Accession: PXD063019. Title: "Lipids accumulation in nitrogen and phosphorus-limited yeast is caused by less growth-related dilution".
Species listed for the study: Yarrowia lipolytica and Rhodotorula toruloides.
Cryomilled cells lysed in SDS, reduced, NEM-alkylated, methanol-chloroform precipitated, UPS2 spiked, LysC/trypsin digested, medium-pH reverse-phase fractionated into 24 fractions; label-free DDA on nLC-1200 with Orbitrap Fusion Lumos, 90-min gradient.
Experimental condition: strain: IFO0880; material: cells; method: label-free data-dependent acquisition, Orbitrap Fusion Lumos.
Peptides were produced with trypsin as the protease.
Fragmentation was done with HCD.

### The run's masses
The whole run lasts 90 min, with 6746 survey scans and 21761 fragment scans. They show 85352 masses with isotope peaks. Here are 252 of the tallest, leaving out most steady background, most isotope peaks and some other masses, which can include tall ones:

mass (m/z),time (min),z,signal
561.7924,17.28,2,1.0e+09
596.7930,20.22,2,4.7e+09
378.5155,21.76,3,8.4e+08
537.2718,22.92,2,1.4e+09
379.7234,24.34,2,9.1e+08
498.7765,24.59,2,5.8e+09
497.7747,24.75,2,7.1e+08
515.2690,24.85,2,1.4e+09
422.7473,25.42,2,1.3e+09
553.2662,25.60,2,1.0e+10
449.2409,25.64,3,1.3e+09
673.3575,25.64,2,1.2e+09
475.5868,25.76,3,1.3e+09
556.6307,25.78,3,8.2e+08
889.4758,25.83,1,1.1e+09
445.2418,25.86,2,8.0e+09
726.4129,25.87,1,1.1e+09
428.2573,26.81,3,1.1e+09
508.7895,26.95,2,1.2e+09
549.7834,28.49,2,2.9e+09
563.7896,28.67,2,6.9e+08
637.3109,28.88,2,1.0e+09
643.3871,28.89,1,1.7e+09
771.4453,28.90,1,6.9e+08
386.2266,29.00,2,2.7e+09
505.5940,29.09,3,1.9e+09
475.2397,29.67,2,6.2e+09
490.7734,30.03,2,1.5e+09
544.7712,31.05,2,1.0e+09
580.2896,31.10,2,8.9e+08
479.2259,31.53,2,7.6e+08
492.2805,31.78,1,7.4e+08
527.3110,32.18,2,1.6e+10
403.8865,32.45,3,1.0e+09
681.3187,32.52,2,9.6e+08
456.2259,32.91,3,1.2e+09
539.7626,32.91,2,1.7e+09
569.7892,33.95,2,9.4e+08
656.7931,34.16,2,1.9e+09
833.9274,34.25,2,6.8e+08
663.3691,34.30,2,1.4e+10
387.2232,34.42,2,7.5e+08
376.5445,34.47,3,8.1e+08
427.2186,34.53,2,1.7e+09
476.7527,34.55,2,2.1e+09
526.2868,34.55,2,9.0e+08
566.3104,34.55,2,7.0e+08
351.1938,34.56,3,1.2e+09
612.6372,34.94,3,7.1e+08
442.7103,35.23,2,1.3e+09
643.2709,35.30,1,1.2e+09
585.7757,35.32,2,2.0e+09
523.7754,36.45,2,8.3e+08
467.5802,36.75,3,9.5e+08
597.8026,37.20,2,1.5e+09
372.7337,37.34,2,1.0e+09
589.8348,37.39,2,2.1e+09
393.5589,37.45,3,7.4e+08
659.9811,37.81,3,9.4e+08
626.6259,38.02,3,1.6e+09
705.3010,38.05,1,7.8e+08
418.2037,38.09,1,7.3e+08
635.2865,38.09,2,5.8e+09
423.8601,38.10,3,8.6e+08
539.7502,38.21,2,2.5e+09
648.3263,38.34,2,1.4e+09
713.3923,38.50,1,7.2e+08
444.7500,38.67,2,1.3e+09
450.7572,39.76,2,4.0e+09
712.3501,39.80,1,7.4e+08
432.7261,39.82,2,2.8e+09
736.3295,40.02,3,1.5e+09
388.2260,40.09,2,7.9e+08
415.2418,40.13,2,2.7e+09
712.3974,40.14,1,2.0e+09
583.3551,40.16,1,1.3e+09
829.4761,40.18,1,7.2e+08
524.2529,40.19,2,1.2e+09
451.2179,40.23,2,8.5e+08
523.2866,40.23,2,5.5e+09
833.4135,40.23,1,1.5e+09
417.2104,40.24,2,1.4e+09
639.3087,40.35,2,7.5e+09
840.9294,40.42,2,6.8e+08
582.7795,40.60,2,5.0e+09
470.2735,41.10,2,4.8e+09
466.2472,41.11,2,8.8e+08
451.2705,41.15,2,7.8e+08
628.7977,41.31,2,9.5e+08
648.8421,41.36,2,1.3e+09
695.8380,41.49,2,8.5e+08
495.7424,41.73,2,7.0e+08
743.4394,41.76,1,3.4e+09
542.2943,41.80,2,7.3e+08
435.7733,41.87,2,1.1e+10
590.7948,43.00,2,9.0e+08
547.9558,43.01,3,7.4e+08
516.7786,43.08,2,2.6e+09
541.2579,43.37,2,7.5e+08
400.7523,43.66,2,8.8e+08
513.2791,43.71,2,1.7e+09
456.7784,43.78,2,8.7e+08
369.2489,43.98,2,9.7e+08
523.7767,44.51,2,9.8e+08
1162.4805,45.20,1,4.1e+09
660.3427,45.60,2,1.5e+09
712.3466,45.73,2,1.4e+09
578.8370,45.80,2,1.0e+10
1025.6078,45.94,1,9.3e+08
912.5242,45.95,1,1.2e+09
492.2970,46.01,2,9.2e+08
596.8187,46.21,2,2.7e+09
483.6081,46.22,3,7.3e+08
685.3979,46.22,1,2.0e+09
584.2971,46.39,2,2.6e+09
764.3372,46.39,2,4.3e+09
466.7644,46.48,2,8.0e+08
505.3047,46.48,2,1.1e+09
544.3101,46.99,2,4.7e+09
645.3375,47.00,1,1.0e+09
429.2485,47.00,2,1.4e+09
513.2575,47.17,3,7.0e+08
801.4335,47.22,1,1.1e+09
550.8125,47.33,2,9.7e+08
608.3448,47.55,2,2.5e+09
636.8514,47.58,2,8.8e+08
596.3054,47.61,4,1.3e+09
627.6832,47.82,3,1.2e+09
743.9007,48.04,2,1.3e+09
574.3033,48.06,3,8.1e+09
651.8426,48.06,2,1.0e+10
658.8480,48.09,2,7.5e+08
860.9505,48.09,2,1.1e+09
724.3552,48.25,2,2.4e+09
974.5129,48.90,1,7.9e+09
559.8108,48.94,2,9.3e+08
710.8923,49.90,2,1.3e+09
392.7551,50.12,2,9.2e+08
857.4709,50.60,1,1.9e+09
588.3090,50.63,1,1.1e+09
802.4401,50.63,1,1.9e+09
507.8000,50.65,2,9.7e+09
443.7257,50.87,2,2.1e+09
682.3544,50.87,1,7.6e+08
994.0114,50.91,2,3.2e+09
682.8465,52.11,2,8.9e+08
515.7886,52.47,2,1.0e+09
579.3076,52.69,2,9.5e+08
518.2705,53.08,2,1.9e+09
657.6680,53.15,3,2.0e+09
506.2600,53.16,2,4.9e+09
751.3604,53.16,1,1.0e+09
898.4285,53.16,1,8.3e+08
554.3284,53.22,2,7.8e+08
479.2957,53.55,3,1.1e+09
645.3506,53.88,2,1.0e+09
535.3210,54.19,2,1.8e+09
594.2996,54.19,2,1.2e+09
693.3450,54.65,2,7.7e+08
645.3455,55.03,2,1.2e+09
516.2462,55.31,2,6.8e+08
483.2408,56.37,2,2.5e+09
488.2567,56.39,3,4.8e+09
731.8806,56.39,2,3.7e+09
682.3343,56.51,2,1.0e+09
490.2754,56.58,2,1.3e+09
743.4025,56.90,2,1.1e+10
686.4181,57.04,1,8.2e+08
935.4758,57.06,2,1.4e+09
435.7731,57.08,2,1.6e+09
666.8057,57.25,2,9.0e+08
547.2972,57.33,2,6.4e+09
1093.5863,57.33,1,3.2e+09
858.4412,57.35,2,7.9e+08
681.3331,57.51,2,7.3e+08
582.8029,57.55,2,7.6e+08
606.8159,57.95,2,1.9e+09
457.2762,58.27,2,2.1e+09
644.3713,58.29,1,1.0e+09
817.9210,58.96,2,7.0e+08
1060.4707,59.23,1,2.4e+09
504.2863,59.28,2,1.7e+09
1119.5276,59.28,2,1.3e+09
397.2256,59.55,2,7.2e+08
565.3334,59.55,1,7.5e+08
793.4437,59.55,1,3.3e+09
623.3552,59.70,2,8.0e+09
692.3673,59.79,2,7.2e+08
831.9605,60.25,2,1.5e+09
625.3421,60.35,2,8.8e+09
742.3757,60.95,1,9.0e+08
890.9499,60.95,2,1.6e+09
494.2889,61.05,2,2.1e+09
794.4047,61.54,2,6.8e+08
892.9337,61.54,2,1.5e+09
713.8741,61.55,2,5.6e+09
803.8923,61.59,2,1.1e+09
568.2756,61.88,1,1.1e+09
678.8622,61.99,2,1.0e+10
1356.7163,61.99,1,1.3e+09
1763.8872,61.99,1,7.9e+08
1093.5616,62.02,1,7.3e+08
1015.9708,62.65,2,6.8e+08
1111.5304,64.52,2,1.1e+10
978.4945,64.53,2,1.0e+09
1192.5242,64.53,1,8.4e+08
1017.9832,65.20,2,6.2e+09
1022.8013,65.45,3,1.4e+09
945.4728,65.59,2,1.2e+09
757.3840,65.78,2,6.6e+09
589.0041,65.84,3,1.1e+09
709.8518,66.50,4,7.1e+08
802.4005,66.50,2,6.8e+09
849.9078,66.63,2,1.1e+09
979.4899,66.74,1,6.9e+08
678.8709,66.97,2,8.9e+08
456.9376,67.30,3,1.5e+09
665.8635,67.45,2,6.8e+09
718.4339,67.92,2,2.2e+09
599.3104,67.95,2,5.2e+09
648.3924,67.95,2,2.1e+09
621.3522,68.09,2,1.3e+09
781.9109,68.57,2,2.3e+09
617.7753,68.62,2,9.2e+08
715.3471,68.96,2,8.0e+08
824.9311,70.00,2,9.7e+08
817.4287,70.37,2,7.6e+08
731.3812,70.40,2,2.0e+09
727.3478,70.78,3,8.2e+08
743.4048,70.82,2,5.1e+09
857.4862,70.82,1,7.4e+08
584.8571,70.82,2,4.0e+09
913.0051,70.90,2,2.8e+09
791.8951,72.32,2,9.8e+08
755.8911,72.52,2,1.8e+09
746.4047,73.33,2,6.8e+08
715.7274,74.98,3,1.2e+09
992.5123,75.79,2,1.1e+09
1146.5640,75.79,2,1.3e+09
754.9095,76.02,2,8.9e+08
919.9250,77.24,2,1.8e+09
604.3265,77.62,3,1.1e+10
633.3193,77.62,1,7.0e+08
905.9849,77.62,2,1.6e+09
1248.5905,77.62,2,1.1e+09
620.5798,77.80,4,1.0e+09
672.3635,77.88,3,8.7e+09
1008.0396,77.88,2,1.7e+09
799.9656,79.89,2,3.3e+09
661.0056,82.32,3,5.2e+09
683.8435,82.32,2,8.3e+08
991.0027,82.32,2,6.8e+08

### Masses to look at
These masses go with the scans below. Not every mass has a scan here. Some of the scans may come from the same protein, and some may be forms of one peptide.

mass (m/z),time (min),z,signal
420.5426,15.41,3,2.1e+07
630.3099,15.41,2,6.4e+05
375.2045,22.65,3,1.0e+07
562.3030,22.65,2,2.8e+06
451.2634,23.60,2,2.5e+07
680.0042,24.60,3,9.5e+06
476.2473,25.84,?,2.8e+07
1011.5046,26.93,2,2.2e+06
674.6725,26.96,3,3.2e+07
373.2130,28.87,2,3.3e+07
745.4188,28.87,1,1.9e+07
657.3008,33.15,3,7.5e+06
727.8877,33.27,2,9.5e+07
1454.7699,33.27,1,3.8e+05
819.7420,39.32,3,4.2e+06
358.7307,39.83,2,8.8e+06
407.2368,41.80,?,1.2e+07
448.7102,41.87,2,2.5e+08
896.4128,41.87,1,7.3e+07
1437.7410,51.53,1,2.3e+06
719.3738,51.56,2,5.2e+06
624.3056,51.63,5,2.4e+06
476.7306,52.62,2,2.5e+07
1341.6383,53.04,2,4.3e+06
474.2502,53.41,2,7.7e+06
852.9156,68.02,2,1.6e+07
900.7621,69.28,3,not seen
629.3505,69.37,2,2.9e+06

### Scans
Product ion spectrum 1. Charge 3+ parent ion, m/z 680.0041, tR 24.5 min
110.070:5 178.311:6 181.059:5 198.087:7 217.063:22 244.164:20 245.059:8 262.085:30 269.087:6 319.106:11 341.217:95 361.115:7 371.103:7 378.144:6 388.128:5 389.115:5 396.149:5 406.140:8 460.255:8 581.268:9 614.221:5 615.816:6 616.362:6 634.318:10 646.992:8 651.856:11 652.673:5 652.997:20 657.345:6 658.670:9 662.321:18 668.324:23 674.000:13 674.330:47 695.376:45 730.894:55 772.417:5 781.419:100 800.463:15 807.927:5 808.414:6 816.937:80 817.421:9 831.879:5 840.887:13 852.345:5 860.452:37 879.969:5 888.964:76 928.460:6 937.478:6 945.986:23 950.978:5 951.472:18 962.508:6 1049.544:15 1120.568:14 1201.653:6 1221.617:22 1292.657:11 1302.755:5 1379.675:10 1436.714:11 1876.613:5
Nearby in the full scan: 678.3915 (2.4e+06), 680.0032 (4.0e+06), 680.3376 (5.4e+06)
Labelled peaks: 244.164 [y2 +PK], 341.217 [y3 +P], 800.463 [y8], 651.856 [y13(2+)], 695.376 [y14(2+) +S], 730.894 [y15(2+) +A], 781.419 [y16(2+) +T], 816.937 [y17(2+) +A], 860.452 [y18(2+) +S], 888.964 [y19(2+) +G], 945.986 [y20(2+) +N], 262.085 [b2 +M[Oxidation]N], 319.106 [b3 +G], 406.140 [b4 +S], 772.417 [y16-H2O(2+)], 807.927 [y17-H2O(2+)], 937.478 [y20-NH3(2+)], 198.087 [b2-CH4SO], 245.059 [b2-NH3], 388.128 [b4-H2O], 389.115 [b4-NH3], 840.887 [b18-NH3(2+)], 378.144 [a4], 658.670 [precursor-CH4SO(3+)], 674.000 [precursor-H2O(3+)], 674.330 [precursor-NH3(3+)], 460.255 [internal PPPPA]
Interpretation: M[Oxidation]NGSATASTSSARPPPPAPPK - 99%

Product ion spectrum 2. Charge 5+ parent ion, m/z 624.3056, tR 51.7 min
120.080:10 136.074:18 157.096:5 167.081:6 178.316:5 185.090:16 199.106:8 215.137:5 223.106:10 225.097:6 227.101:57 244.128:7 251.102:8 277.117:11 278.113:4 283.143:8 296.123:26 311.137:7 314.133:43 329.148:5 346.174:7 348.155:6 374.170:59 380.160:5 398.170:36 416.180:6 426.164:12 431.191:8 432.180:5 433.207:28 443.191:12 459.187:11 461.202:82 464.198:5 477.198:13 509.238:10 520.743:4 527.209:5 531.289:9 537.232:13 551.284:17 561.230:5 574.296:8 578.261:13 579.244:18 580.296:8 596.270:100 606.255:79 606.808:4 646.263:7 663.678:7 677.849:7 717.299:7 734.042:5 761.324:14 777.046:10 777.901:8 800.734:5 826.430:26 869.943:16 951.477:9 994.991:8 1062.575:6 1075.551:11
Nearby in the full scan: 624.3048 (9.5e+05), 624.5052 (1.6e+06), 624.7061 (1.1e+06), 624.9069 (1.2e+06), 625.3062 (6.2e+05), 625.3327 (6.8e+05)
Labelled peaks: 1075.551 [y9], 606.808 [y10(2+) +H], 677.849 [y12(2+) +AA], 777.901 [y14(2+) +SL], 826.430 [y15(2+) +P], 551.284 [y15(3+)], 869.943 [y16(2+) +S], 580.296 [y16(3+)], 951.477 [y17(2+) +Y], 994.991 [y18(2+) +S], 761.324 [b7], 464.198 [b9-H2O(2+)], 520.743 [b10-H2O(2+)], 120.080 [immonium F], 136.074 [immonium Y]
Interpretation: SSSHFSQPSLASYSPSLAAHPEPEHTIPR - 90%

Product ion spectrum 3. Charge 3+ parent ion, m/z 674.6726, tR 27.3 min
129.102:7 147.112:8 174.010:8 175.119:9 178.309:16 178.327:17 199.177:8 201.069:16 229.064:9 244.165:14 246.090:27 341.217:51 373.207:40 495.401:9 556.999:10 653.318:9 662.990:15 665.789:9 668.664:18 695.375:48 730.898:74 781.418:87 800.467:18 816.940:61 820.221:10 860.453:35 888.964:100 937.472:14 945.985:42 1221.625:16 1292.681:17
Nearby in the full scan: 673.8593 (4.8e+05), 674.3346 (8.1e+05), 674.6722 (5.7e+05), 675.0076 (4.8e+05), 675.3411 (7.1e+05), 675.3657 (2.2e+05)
Relative to scan 1, this peptide measures about 15.99 Da lighter. Shared peaks include that scan's y8, y14(2+), y15(2+), y16(2+), y17(2+), y18(2+), y19(2+) and y20(2+). Moved by the same mass: scan 1's b2 to 246.090.
Labelled peaks: 147.112 [y1 +K], 244.165 [y2 +P], 341.217 [y3 +P], 800.467 [y8], 695.375 [y14(2+)], 730.898 [y15(2+) +A], 781.418 [y16(2+) +T], 816.940 [y17(2+) +A], 860.453 [y18(2+) +S], 888.964 [y19(2+) +G], 945.985 [y20(2+) +N], 246.090 [b2 +MN], 129.102 [y1-H2O], 937.472 [y20-NH3(2+)], 229.064 [b2-NH3], 668.664 [precursor-H2O(3+)]
Interpretation: MNGSATASTSSARPPPPAPPK - 99%

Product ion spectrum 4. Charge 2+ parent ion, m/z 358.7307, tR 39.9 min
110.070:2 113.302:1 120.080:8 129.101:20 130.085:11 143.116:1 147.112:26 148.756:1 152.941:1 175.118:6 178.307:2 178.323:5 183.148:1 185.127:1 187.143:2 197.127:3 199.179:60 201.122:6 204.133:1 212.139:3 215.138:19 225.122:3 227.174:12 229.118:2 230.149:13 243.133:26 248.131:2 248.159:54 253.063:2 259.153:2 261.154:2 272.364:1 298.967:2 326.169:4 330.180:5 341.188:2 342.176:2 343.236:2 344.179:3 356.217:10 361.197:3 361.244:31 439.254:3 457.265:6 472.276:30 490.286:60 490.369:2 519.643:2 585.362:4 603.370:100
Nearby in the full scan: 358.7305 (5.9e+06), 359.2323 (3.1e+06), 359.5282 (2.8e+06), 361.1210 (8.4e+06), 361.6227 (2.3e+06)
Labelled peaks: no assignments
Interpretation: unassigned

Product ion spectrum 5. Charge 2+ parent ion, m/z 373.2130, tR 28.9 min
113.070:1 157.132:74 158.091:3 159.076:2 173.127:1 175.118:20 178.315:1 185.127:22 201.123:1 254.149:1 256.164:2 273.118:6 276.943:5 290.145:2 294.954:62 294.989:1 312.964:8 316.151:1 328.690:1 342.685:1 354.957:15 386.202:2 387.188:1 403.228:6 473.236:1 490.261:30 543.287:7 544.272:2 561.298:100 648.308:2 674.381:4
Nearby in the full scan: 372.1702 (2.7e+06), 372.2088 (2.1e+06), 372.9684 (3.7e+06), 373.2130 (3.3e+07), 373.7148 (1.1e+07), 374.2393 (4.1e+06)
Labelled peaks: 175.118 [y1 +R], 290.145 [y2 +D], 403.228 [y3 +L], 490.261 [y4 +S], 561.298 [y5 +A], 674.381 [y6 +L], 185.127 [b2 +AL], 256.164 [b3 +A], 158.091 [y1-NH3], 273.118 [y2-NH3], 386.202 [y3-NH3], 473.236 [y4-NH3], 543.287 [y5-H2O], 544.272 [y5-NH3], 328.690 [y6-H2O(2+)], 157.132 [a2], 159.076 [internal AS], 173.127 [internal SL-CO], 201.123 [internal SL], 316.151 [internal SLD], 387.188 [internal ASLD]
Interpretation: ALASLDR - 90% / AIASLDR - 5%
These differ only by I and L, which have the same mass.

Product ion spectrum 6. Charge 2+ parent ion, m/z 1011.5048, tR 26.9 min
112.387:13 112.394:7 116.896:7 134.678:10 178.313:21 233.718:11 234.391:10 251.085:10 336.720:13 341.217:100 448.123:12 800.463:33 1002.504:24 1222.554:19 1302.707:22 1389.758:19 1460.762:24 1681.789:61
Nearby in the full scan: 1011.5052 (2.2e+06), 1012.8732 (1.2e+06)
Labelled peaks: 341.217 [y3 +PPK], 800.463 [y8], 1302.707 [y13], 1389.758 [y14 +S], 1460.762 [y15 +A], 1222.554 [b13], 1681.789 [b18], 1002.504 [precursor-H2O(2+)]
Interpretation: MNGSATASTSSARPPPPAPPK - 90%

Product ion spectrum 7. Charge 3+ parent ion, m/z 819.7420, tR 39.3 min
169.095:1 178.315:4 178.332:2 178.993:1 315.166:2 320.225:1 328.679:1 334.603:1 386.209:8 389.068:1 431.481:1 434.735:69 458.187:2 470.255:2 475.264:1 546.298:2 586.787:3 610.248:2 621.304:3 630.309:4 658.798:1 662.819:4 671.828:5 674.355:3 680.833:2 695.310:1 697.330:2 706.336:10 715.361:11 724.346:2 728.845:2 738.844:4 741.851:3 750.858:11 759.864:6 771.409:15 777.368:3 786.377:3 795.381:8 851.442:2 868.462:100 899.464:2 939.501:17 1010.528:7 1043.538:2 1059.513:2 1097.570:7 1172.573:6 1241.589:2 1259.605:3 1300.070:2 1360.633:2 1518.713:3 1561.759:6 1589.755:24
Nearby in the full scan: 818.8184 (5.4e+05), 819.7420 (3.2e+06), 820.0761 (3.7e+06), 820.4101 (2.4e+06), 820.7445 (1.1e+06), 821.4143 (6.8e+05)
Labelled peaks: 475.264 [y5], 546.298 [y6 +A], 674.355 [y7 +Q], 771.409 [y8 +P], 386.209 [y8(2+)], 868.462 [y9 +P], 434.735 [y9(2+)], 939.501 [y10 +A], 470.255 [y10(2+)], 1010.528 [y11 +A], 1097.570 [y12 +S], 315.166 [b3 +LSN], 1043.538 [b10], 1172.573 [b11 +E], 586.787 [b11(2+)], 1259.605 [b12 +S], 630.309 [b12(2+)], 680.833 [b13(2+) +T], 724.346 [b14(2+) +S], 1518.713 [b15 +A], 759.864 [b15(2+)], 1589.755 [b16 +A], 795.381 [b16(2+)], 328.679 [y7-H2O(2+)], 851.442 [y9-NH3], 1241.589 [b12-H2O], 621.304 [b12-H2O(2+)], 671.828 [b13-H2O(2+)], 750.858 [b15-H2O(2+)], 786.377 [b16-H2O(2+)], 1561.759 [a16], 169.095 [internal AP], 458.187 [internal PSGSE]
Interpretation: LSNMLRPSGSESTSAAPPQAAASAR - 99%

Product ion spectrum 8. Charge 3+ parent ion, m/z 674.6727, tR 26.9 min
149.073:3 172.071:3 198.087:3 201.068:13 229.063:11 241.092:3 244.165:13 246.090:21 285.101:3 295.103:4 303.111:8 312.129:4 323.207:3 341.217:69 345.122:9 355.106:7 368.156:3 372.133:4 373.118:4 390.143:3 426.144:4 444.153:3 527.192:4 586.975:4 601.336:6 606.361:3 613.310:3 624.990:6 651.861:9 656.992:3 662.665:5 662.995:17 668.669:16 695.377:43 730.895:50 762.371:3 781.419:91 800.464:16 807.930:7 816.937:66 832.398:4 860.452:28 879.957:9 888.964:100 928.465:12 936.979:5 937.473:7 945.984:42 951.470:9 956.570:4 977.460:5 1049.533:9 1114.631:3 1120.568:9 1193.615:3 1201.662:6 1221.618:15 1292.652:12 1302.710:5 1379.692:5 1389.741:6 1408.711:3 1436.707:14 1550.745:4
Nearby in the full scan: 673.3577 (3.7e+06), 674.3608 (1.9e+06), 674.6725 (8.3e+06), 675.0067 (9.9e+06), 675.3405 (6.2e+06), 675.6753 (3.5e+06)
Same precursor as scan 3 and at about the same time. The peaks in common include that scan's y8, y14(2+), y15(2+), y16(2+), y17(2+), y18(2+), y19(2+) and y20(2+).
Labelled peaks: 244.165 [y2 +PK], 341.217 [y3 +P], 606.361 [y6 +PPA], 800.464 [y8 +PP], 956.570 [y9 +R], 1114.631 [y11 +SA], 1201.662 [y12 +S], 601.336 [y12(2+)], 1302.710 [y13 +T], 651.861 [y13(2+)], 1389.741 [y14 +S], 695.377 [y14(2+)], 730.895 [y15(2+) +A], 781.419 [y16(2+) +T], 816.937 [y17(2+) +A], 860.452 [y18(2+) +S], 888.964 [y19(2+) +G], 945.984 [y20(2+) +N], 246.090 [b2 +MN], 303.111 [b3 +G], 390.143 [b4 +S], 323.207 [y3-H2O], 807.930 [y17-H2O(2+)], 879.957 [y19-H2O(2+)], 936.979 [y20-H2O(2+)], 937.473 [y20-NH3(2+)], 229.063 [b2-NH3], 285.101 [b3-H2O], 372.133 [b4-H2O], 373.118 [b4-NH3], 444.153 [b5-NH3], 832.398 [b18-H2O(2+)], 668.669 [precursor-H2O(3+)], 172.071 [internal NG]
Interpretation: MNGSATASTSSARPPPPAPPK - 99%

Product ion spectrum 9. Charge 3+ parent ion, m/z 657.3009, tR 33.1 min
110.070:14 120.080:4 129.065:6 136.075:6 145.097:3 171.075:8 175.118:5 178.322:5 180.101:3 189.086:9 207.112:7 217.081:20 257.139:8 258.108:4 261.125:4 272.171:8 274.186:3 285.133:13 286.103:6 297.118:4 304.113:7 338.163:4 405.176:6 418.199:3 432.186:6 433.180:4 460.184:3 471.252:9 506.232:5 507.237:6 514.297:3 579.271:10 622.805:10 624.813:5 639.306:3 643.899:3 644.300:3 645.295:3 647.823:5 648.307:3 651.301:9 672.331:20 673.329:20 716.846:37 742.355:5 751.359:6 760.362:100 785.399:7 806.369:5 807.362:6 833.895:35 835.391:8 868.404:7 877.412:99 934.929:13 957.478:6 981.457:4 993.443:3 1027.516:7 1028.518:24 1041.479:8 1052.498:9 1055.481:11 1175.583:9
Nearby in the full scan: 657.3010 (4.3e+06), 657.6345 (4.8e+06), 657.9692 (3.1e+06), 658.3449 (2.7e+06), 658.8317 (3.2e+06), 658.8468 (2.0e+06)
Labelled peaks: 175.118 [y1 +R], 785.399 [y7], 471.252 [y8(2+) +R], 622.805 [y11(2+) +TSD], 673.329 [y12(2+) +T], 716.846 [y13(2+) +S], 760.362 [y14(2+) +S], 833.895 [y15(2+) +F], 877.412 [y16(2+) +S], 934.929 [y17(2+) +D], 217.081 [b2 +TD], 304.113 [b3 +S], 751.359 [y14-H2O(2+)], 868.404 [y16-H2O(2+)], 286.103 [b3-H2O], 189.086 [a2], 651.301 [precursor-H2O(3+)], 120.080 [immonium F]
Interpretation: TDSFSSTTSDRPPPTMSR - 99%

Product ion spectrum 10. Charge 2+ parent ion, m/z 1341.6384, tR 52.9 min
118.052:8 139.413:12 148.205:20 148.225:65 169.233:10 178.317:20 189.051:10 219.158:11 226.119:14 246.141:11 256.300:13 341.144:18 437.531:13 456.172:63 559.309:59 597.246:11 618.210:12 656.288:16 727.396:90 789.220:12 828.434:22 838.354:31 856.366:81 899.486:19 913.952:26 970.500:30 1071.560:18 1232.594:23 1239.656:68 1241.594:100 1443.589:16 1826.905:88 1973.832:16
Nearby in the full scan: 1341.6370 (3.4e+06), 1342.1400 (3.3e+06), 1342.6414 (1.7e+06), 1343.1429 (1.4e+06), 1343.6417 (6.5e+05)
Labelled peaks: 559.309 [y5], 727.396 [y7 +PA], 828.434 [y8 +T], 899.486 [y9 +A], 1071.560 [y11 +TA], 1239.656 [y13 +PA], 1826.905 [y20], 913.952 [y20(2+)], 970.500 [y21(2+) +L], 1241.594 [y26(2+)], 856.366 [b8], 1232.594 [y26-H2O(2+)], 838.354 [b8-H2O], 226.119 [internal PQ], 341.144 [internal PQD], 456.172 [internal PQDD], 656.288 [internal PQDDSL]
Interpretation: AEPQDDSLPGSGTSTPATAATPAPLDSK - 90%

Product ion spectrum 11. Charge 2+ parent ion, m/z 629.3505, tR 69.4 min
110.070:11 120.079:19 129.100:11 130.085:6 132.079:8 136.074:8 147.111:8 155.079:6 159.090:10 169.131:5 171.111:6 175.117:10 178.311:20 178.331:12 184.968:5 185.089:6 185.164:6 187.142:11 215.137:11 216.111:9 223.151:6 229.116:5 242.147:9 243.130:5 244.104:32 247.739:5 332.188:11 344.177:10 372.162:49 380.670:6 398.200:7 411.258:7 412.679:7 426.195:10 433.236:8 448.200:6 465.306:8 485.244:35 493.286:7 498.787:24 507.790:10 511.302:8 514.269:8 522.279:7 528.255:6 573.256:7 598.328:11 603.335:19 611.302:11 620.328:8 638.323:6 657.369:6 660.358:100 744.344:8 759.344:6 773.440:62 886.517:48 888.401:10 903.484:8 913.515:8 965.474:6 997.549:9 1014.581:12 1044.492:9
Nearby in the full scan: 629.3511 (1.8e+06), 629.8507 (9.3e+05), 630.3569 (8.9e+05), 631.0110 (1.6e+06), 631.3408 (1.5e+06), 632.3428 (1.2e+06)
Labelled peaks: 147.111 [y1 +K], 332.188 [y3 +NA], 433.236 [y4 +T], 603.335 [y6 +GL], 660.358 [y7 +G], 773.440 [y8 +I], 886.517 [y9 +L], 1014.581 [y10 +Q], 507.790 [y10(2+)], 244.104 [b2 +GW], 372.162 [b3 +Q], 485.244 [b4 +L], 598.328 [b5 +I], 129.100 [y1-H2O], 130.085 [y1-NH3], 997.549 [y10-NH3], 498.787 [y10-H2O(2+)], 638.323 [b6-NH3], 216.111 [a2], 171.111 [internal IG], 187.142 [internal LT-CO], 215.137 [internal LT], 242.147 [internal QL], 159.090 [immonium W]
Interpretation: GWQLIGGLTNAK - 99%

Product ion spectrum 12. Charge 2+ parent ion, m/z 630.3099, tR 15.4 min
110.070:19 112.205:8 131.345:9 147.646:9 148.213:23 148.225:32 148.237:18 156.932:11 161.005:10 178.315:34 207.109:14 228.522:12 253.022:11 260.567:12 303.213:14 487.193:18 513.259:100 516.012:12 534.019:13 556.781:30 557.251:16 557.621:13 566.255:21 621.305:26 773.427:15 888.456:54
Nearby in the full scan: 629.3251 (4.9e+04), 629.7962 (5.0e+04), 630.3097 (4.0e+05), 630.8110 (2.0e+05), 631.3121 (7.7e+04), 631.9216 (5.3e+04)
Labelled peaks: 303.213 [y2 +RK], 773.427 [y6], 888.456 [y7 +D], 513.259 [y8(2+) +H], 556.781 [y9(2+) +S], 487.193 [b4], 557.251 [b9(2+)], 621.305 [precursor-H2O(2+)], 110.070 [immonium H]
Interpretation: FSHDLNQDRK - 99%

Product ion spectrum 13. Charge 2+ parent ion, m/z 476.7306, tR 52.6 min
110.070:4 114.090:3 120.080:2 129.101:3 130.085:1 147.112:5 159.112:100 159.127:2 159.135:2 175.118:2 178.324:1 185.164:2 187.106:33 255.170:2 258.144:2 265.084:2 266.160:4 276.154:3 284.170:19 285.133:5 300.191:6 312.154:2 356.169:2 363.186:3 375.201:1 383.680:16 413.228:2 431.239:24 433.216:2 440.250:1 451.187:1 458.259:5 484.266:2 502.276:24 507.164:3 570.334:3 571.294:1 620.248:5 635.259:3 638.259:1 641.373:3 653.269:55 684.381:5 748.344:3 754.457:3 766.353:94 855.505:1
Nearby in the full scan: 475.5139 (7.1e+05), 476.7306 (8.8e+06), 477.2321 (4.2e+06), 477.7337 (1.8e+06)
Labelled peaks: 147.112 [y1 +K], 284.170 [y2 +H], 431.239 [y3 +F], 502.276 [y4 +A], 653.269 [y5 +C[Trioxidation]], 766.353 [y6 +L], 383.680 [y6(2+)], 433.216 [y7(2+) +V], 187.106 [b2 +SV], 300.191 [b3 +L], 451.187 [b4 +C[Trioxidation]], 129.101 [y1-H2O], 130.085 [y1-NH3], 266.160 [y2-H2O], 413.228 [y3-H2O], 484.266 [y4-H2O], 159.112 [a2], 265.084 [internal LC[Trioxidation]], 285.133 [internal FH], 356.169 [internal AFH], 507.164 [internal C[Trioxidation]AFH], 110.070 [immonium H], 120.080 [immonium F]
Interpretation: SVLC[Trioxidation]AFHK - 90%

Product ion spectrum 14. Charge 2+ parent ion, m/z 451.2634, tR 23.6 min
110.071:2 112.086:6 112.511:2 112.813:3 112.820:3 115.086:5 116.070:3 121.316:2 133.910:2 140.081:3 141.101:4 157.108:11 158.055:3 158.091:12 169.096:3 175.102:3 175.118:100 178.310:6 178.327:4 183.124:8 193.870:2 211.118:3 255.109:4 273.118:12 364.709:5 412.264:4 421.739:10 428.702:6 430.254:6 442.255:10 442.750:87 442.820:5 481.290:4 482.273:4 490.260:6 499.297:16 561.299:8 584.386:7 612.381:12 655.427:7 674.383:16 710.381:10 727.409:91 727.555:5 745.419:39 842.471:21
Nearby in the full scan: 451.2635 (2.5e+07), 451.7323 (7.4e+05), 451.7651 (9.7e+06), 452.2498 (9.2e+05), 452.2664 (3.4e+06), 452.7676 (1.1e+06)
Compared with scan 5, the neutral mass is about 156.10 Da heavier. Shared peaks include that scan's y1, y4, y5 and y6. Moved by the same mass: that scan's b3 to 412.264 (b4 here).
Labelled peaks: 175.118 [y1 +R], 490.260 [y4 +SLD], 561.299 [y5 +A], 674.383 [y6 +L], 745.419 [y7 +A], 412.264 [b4], 499.297 [b5 +S], 612.381 [b6 +L], 727.409 [b7 +D], 157.108 [y1-H2O], 158.091 [y1-NH3], 273.118 [y2-NH3], 211.118 [b2-NH3], 481.290 [b5-H2O], 482.273 [b5-NH3], 710.381 [b7-NH3], 584.386 [a6], 442.255 [precursor-H2O(2+)], 442.750 [precursor-NH3(2+)], 112.086 [immonium R-NH3]
Interpretation: RALASLDR - 99%

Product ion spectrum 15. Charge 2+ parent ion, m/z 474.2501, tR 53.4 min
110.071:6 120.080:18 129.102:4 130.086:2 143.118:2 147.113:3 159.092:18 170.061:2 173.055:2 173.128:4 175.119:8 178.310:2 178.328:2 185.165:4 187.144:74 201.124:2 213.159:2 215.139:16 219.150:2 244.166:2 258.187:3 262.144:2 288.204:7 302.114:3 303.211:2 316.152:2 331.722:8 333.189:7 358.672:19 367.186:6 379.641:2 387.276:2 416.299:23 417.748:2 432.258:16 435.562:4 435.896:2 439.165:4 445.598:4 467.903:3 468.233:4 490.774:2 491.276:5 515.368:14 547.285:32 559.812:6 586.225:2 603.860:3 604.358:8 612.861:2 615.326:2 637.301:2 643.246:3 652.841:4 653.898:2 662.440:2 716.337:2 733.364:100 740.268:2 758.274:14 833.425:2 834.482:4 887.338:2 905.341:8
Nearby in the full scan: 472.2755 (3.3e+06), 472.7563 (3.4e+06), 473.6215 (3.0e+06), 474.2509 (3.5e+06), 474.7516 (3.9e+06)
Labelled peaks: 175.119 [y1 +R], 333.189 [y3 +TG], 432.258 [y4 +V], 547.285 [y5 +D], 733.364 [y6 +W], 367.186 [y6(2+)], 215.139 [b2 +TL], 716.337 [y6-NH3], 358.672 [y6-NH3(2+)], 187.144 [a2], 173.128 [internal VT-CO], 201.124 [internal VT], 302.114 [internal WD], 316.152 [internal DVT], 159.092 [immonium W]
Interpretation: TLWDVTGR - 99%

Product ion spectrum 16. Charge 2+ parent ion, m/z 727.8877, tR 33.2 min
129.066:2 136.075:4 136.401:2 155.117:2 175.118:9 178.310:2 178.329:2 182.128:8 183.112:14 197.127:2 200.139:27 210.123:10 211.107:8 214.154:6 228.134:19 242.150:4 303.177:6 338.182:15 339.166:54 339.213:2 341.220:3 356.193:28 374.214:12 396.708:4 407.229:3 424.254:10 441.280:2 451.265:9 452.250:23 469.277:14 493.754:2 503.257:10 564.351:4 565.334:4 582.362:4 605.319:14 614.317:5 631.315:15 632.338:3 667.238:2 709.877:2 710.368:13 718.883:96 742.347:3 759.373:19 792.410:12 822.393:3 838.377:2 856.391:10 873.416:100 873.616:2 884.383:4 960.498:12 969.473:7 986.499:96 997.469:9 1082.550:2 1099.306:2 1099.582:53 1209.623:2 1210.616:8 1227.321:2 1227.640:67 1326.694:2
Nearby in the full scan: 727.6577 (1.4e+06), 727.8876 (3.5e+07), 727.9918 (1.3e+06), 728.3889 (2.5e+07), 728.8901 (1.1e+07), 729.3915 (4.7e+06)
Labelled peaks: 175.118 [y1 +R], 303.177 [y2 +Q], 374.214 [y3 +A], 503.257 [y4 +E], 631.315 [y5 +Q], 759.373 [y6 +Q], 873.416 [y7 +N], 986.499 [y8 +I], 493.754 [y8(2+)], 1099.582 [y9 +I], 1227.640 [y10 +Q], 228.134 [b2 +QV], 356.193 [b3 +Q], 469.277 [b4 +I], 582.362 [b5 +I], 742.347 [y6-NH3], 856.391 [y7-NH3], 969.473 [y8-NH3], 1082.550 [y9-NH3], 1209.623 [y10-H2O], 1210.616 [y10-NH3], 605.319 [y10-H2O(2+)], 210.123 [b2-H2O], 211.107 [b2-NH3], 338.182 [b3-H2O], 339.166 [b3-NH3], 451.265 [b4-H2O], 452.250 [b4-NH3], 564.351 [b5-H2O], 565.334 [b5-NH3], 200.139 [a2], 441.280 [a4], 718.883 [precursor-H2O(2+)], 214.154 [internal QI-CO], 242.150 [internal QI], 341.220 [internal VQI]
Interpretation: QVQIINQQEAQR - 99%

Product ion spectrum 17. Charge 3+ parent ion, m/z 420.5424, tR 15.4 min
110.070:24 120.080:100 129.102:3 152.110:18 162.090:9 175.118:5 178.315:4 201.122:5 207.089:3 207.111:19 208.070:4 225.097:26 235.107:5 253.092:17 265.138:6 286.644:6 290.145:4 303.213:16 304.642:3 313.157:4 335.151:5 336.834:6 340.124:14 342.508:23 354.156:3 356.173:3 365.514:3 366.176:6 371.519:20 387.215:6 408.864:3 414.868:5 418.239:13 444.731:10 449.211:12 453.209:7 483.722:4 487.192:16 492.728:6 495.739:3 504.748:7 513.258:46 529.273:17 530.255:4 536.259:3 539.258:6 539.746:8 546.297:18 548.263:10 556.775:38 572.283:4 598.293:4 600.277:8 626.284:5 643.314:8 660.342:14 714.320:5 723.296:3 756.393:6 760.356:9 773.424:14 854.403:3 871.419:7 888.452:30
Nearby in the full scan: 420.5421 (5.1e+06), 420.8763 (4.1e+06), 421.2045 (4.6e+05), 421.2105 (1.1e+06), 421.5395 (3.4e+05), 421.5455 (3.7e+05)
Same neutral mass as scan 12, in a different charge state and at about the same time. The peaks in common include that scan's b4, y2, y6, y7, y8(2+) and y9(2+).
Labelled peaks: 303.213 [y2 +RK], 152.110 [y2(2+)], 418.239 [y3 +D], 546.297 [y4 +Q], 660.342 [y5 +N], 773.424 [y6 +L], 387.215 [y6(2+)], 888.452 [y7 +D], 444.731 [y7(2+)], 513.258 [y8(2+) +H], 342.508 [y8(3+)], 556.775 [y9(2+) +S], 371.519 [y9(3+)], 235.107 [b2 +FS], 487.192 [b4 +HD], 600.277 [b5 +L], 714.320 [b6 +N], 129.102 [y1-H2O], 529.273 [y4-NH3], 265.138 [y4-NH3(2+)], 643.314 [y5-NH3], 756.393 [y6-NH3], 871.419 [y7-NH3], 504.748 [y8-NH3(2+)], 354.156 [b3-H2O], 207.111 [a2], 572.283 [a5], 414.868 [precursor-NH3(3+)], 207.089 [internal SH-H2O], 225.097 [internal SH], 253.092 [internal HD], 340.124 [internal SHD], 366.176 [internal HDL], 453.209 [internal SHDL], 110.070 [immonium H], 120.080 [immonium F]
Interpretation: FSHDLNQDRK - 99%

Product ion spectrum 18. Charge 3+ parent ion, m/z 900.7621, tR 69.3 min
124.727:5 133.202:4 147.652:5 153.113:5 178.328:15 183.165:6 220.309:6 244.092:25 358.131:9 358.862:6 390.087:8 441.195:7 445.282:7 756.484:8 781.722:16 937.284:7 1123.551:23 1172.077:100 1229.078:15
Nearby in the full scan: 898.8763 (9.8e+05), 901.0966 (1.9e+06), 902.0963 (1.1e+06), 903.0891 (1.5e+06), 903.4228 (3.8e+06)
Labelled peaks: 756.484 [y6], 1123.551 [y23(2+)], 1172.077 [y24(2+) +P], 781.722 [y24(3+)], 1229.078 [y25(2+) +N], 244.092 [b2 +DQ], 358.131 [b3 +N]
Interpretation: DQNPPSTSSSGSSGEDGGPTVFVLLHK - 60% / another sequence or form - 40%

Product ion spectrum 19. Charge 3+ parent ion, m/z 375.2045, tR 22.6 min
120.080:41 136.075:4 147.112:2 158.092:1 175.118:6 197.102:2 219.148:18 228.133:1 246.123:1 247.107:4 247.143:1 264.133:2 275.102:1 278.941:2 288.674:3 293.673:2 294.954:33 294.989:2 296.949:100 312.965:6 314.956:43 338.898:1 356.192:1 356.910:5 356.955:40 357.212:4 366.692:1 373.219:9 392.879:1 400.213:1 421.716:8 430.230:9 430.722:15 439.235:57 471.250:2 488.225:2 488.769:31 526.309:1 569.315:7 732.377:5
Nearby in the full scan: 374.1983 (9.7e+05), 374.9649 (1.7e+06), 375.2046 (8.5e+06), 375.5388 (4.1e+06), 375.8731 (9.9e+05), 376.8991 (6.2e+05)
Labelled peaks: 175.118 [y1 +R], 373.219 [y3 +PT], 293.673 [y5(2+) +GR], 439.235 [y7(2+) +QY], 488.769 [y8(2+) +V], 247.143 [b2 +FV], 158.092 [y1-NH3], 356.192 [y3-NH3], 569.315 [y5-NH3], 732.377 [y6-NH3], 366.692 [y6-NH3(2+)], 430.230 [y7-H2O(2+)], 430.722 [y7-NH3(2+)], 219.148 [a2], 228.133 [internal VQ], 120.080 [immonium F], 136.075 [immonium Y]
Interpretation: FVQYGRPTR - 99%

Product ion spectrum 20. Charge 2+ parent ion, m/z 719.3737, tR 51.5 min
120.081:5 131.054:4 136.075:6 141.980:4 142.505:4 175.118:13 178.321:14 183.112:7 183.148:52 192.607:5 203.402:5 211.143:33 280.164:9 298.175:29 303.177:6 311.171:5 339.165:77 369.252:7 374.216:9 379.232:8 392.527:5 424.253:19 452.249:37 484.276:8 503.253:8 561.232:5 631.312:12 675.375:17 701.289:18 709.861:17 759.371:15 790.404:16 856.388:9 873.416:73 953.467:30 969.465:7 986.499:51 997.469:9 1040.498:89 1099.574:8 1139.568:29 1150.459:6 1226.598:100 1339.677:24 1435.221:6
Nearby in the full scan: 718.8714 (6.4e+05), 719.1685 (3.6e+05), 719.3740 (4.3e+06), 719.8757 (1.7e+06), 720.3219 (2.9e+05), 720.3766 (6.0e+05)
Compared with scan 16, the neutral mass is about 17.03 Da lighter. The peaks in common include scan 16's y2, y3, y4, y5, y6, y7, y8 and y9. Moved by the same mass: that scan's b3 to 339.165, b4 to 452.249.
Labelled peaks: 175.118 [y1 +R], 303.177 [y2 +Q], 374.216 [y3 +A], 503.253 [y4 +E], 631.312 [y5 +Q], 759.371 [y6 +Q], 873.416 [y7 +N], 986.499 [y8 +I], 1099.574 [y9 +I], 339.165 [b3 +[Gln->pyro-Glu]-QVQ], 452.249 [b4 +I], 856.388 [y7-NH3], 969.465 [y8-NH3], 790.404 [b7-NH3], 183.112 [a2], 311.171 [a3], 424.253 [a4]
Interpretation: [Gln->pyro-Glu]-QVQIINQQEAQR - 99%

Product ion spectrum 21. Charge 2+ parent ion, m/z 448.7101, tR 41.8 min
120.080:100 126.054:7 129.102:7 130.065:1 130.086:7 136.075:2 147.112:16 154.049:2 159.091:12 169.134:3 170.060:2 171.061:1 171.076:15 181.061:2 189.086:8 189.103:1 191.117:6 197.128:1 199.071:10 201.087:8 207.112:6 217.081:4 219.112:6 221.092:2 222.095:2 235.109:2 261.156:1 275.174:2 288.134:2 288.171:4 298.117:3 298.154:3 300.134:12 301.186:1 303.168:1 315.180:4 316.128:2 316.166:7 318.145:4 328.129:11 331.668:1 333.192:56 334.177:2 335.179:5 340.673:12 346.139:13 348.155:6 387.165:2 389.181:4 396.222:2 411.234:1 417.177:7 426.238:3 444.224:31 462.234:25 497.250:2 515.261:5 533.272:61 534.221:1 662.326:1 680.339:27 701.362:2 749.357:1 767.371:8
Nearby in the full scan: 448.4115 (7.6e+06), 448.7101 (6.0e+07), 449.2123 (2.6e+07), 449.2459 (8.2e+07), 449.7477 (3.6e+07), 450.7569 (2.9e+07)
Labelled peaks: 147.112 [y1 +K], 333.192 [y2 +W], 462.234 [y3 +E], 533.272 [y4 +A], 680.339 [y5 +F], 340.673 [y5(2+)], 767.371 [y6 +S], 217.081 [b2 +ES], 129.102 [y1-H2O], 130.086 [y1-NH3], 315.180 [y2-H2O], 316.166 [y2-NH3], 444.224 [y3-H2O], 515.261 [y4-H2O], 662.326 [y5-H2O], 331.668 [y5-H2O(2+)], 749.357 [y6-H2O], 199.071 [b2-H2O], 346.139 [b3-H2O], 417.177 [b4-H2O], 189.086 [a2], 191.117 [internal FA-CO], 201.087 [internal AE], 207.112 [internal SF-CO], 219.112 [internal FA], 235.109 [internal SF], 288.134 [internal EW-CO], 298.117 [internal EW-H2O], 316.128 [internal EW], 348.155 [internal FAE], 387.165 [internal AEW], 120.080 [immonium F], 159.091 [immonium W]
Interpretation: ESFAEWK - 99%

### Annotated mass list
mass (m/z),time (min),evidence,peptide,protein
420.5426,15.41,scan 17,FSHDLNQDRK,C3H1-type domain-containing protein (A0A2T0AIR5)
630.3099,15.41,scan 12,FSHDLNQDRK,C3H1-type domain-containing protein (A0A2T0AIR5)
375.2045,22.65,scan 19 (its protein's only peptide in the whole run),FVQYGRPTR,RING-type E3 ubiquitin transferase (A0A0K3C4V6) (rests on one peptide)
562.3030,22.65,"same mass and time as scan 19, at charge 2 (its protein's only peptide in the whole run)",FVQYGRPTR,RING-type E3 ubiquitin transferase (A0A0K3C4V6) (rests on one peptide)
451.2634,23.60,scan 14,RALASLDR,Proteasome complex subunit Rpn13 ubiquitin receptor-domain containing protein (A0A0K3CQ88)
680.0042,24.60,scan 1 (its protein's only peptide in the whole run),M[Oxidation]NGSATASTSSARPPPPAPPK,protein-tyrosine-phosphatase (A0A0K3CFA7) (rests on one peptide)
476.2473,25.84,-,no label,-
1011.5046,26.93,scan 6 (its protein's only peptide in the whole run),MNGSATASTSSARPPPPAPPK,protein-tyrosine-phosphatase (A0A0K3CFA7) (rests on one peptide)
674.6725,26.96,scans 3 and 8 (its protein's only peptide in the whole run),MNGSATASTSSARPPPPAPPK,protein-tyrosine-phosphatase (A0A0K3CFA7) (rests on one peptide)
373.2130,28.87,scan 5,ALASLDR,Proteasome complex subunit Rpn13 ubiquitin receptor-domain containing protein (A0A0K3CQ88)
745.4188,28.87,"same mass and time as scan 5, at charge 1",ALASLDR,Proteasome complex subunit Rpn13 ubiquitin receptor-domain containing protein (A0A0K3CQ88)
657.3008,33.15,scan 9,TDSFSSTTSDRPPPTMSR,FGENESH: predicted gene_7.530 protein (A0A0K3CF11)
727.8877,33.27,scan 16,QVQIINQQEAQR,C3H1-type domain-containing protein (A0A2T0AIR5)
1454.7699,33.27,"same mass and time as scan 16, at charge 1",QVQIINQQEAQR,C3H1-type domain-containing protein (A0A2T0AIR5)
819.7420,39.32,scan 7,LSNMLRPSGSESTSAAPPQAAASAR,BY PROTMAP: gi|342319421|gb|EGU11370.1| Proteophosphoglycan ppg4 [Rhodotorula glutinis ATCC 204091] (A0A0K3CGA2)
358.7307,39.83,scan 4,no label,-
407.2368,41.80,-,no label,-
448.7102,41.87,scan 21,ESFAEWK,C3H1-type domain-containing protein (A0A2T0AIR5)
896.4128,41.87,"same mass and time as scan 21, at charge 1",ESFAEWK,C3H1-type domain-containing protein (A0A2T0AIR5)
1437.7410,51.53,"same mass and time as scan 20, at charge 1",[Gln->pyro-Glu]-QVQIINQQEAQR,C3H1-type domain-containing protein (A0A2T0AIR5)
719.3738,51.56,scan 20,[Gln->pyro-Glu]-QVQIINQQEAQR,C3H1-type domain-containing protein (A0A2T0AIR5)
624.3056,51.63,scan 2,SSSHFSQPSLASYSPSLAAHPEPEHTIPR,FGENESH: predicted gene_7.530 protein (A0A0K3CF11)
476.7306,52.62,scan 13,SVLC[Trioxidation]AFHK,C3H1-type domain-containing protein (A0A2T0AIR5)
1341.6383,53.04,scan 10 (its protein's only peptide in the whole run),AEPQDDSLPGSGTSTPATAATPAPLDSK,BY PROTMAP: gi|472583503|gb|EMS21136.1| protein of RNA polymerase III Rpc4 family [Rhodosporidium toruloides NP11] gi|647396866|emb|CDR39503.1| RHTO0S04e05820g1_1 [Rhodosporidium toruloides] (A0A0K3C6W0) (rests on one peptide)
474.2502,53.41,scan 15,TLWDVTGR,BY PROTMAP: gi|342319421|gb|EGU11370.1| Proteophosphoglycan ppg4 [Rhodotorula glutinis ATCC 204091] (A0A0K3CGA2)
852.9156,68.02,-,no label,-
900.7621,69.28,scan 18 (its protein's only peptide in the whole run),DQNPPSTSSSGSSGEDGGPTVFVLLHK (uncertain),"GTP-binding protein (A0A2S9ZZS8), if the peptide is right (rests on one peptide)"
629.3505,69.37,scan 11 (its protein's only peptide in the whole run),GWQLIGGLTNAK,Uncharacterized protein (A0A2T0A0G2) (rests on one peptide)

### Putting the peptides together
- Scans 2 and 9: 2 peptides of FGENESH: predicted gene_7.530 protein (FGENESH: predicted gene_7.530, A0A0K3CF11). These scans cover residues 228-245 and 428-456 of its 830 residues.
- Scans 5 and 14: 2 peptides of Proteasome complex subunit Rpn13 ubiquitin receptor-domain containing protein (FGENESH: predicted gene_14.56, A0A0K3CQ88). These scans cover residues 265-272 of its 320 residues.
- Scans 7 and 15: 2 peptides of BY PROTMAP: gi|342319421|gb|EGU11370.1| Proteophosphoglycan ppg4 [Rhodotorula glutinis ATCC 204091] (FGENESH: predicted gene_8.465, A0A0K3CGA2). These scans cover residues 221-228 and 590-614 of its 1030 residues.
- Scans 12, 13, 16, 17, 20 and 21: 4 peptides of C3H1-type domain-containing protein (AAT19DRAFT_8957, A0A2T0AIR5). These scans cover residues 33-44, 96-103, 115-124 and 248-254 of its 361 residues.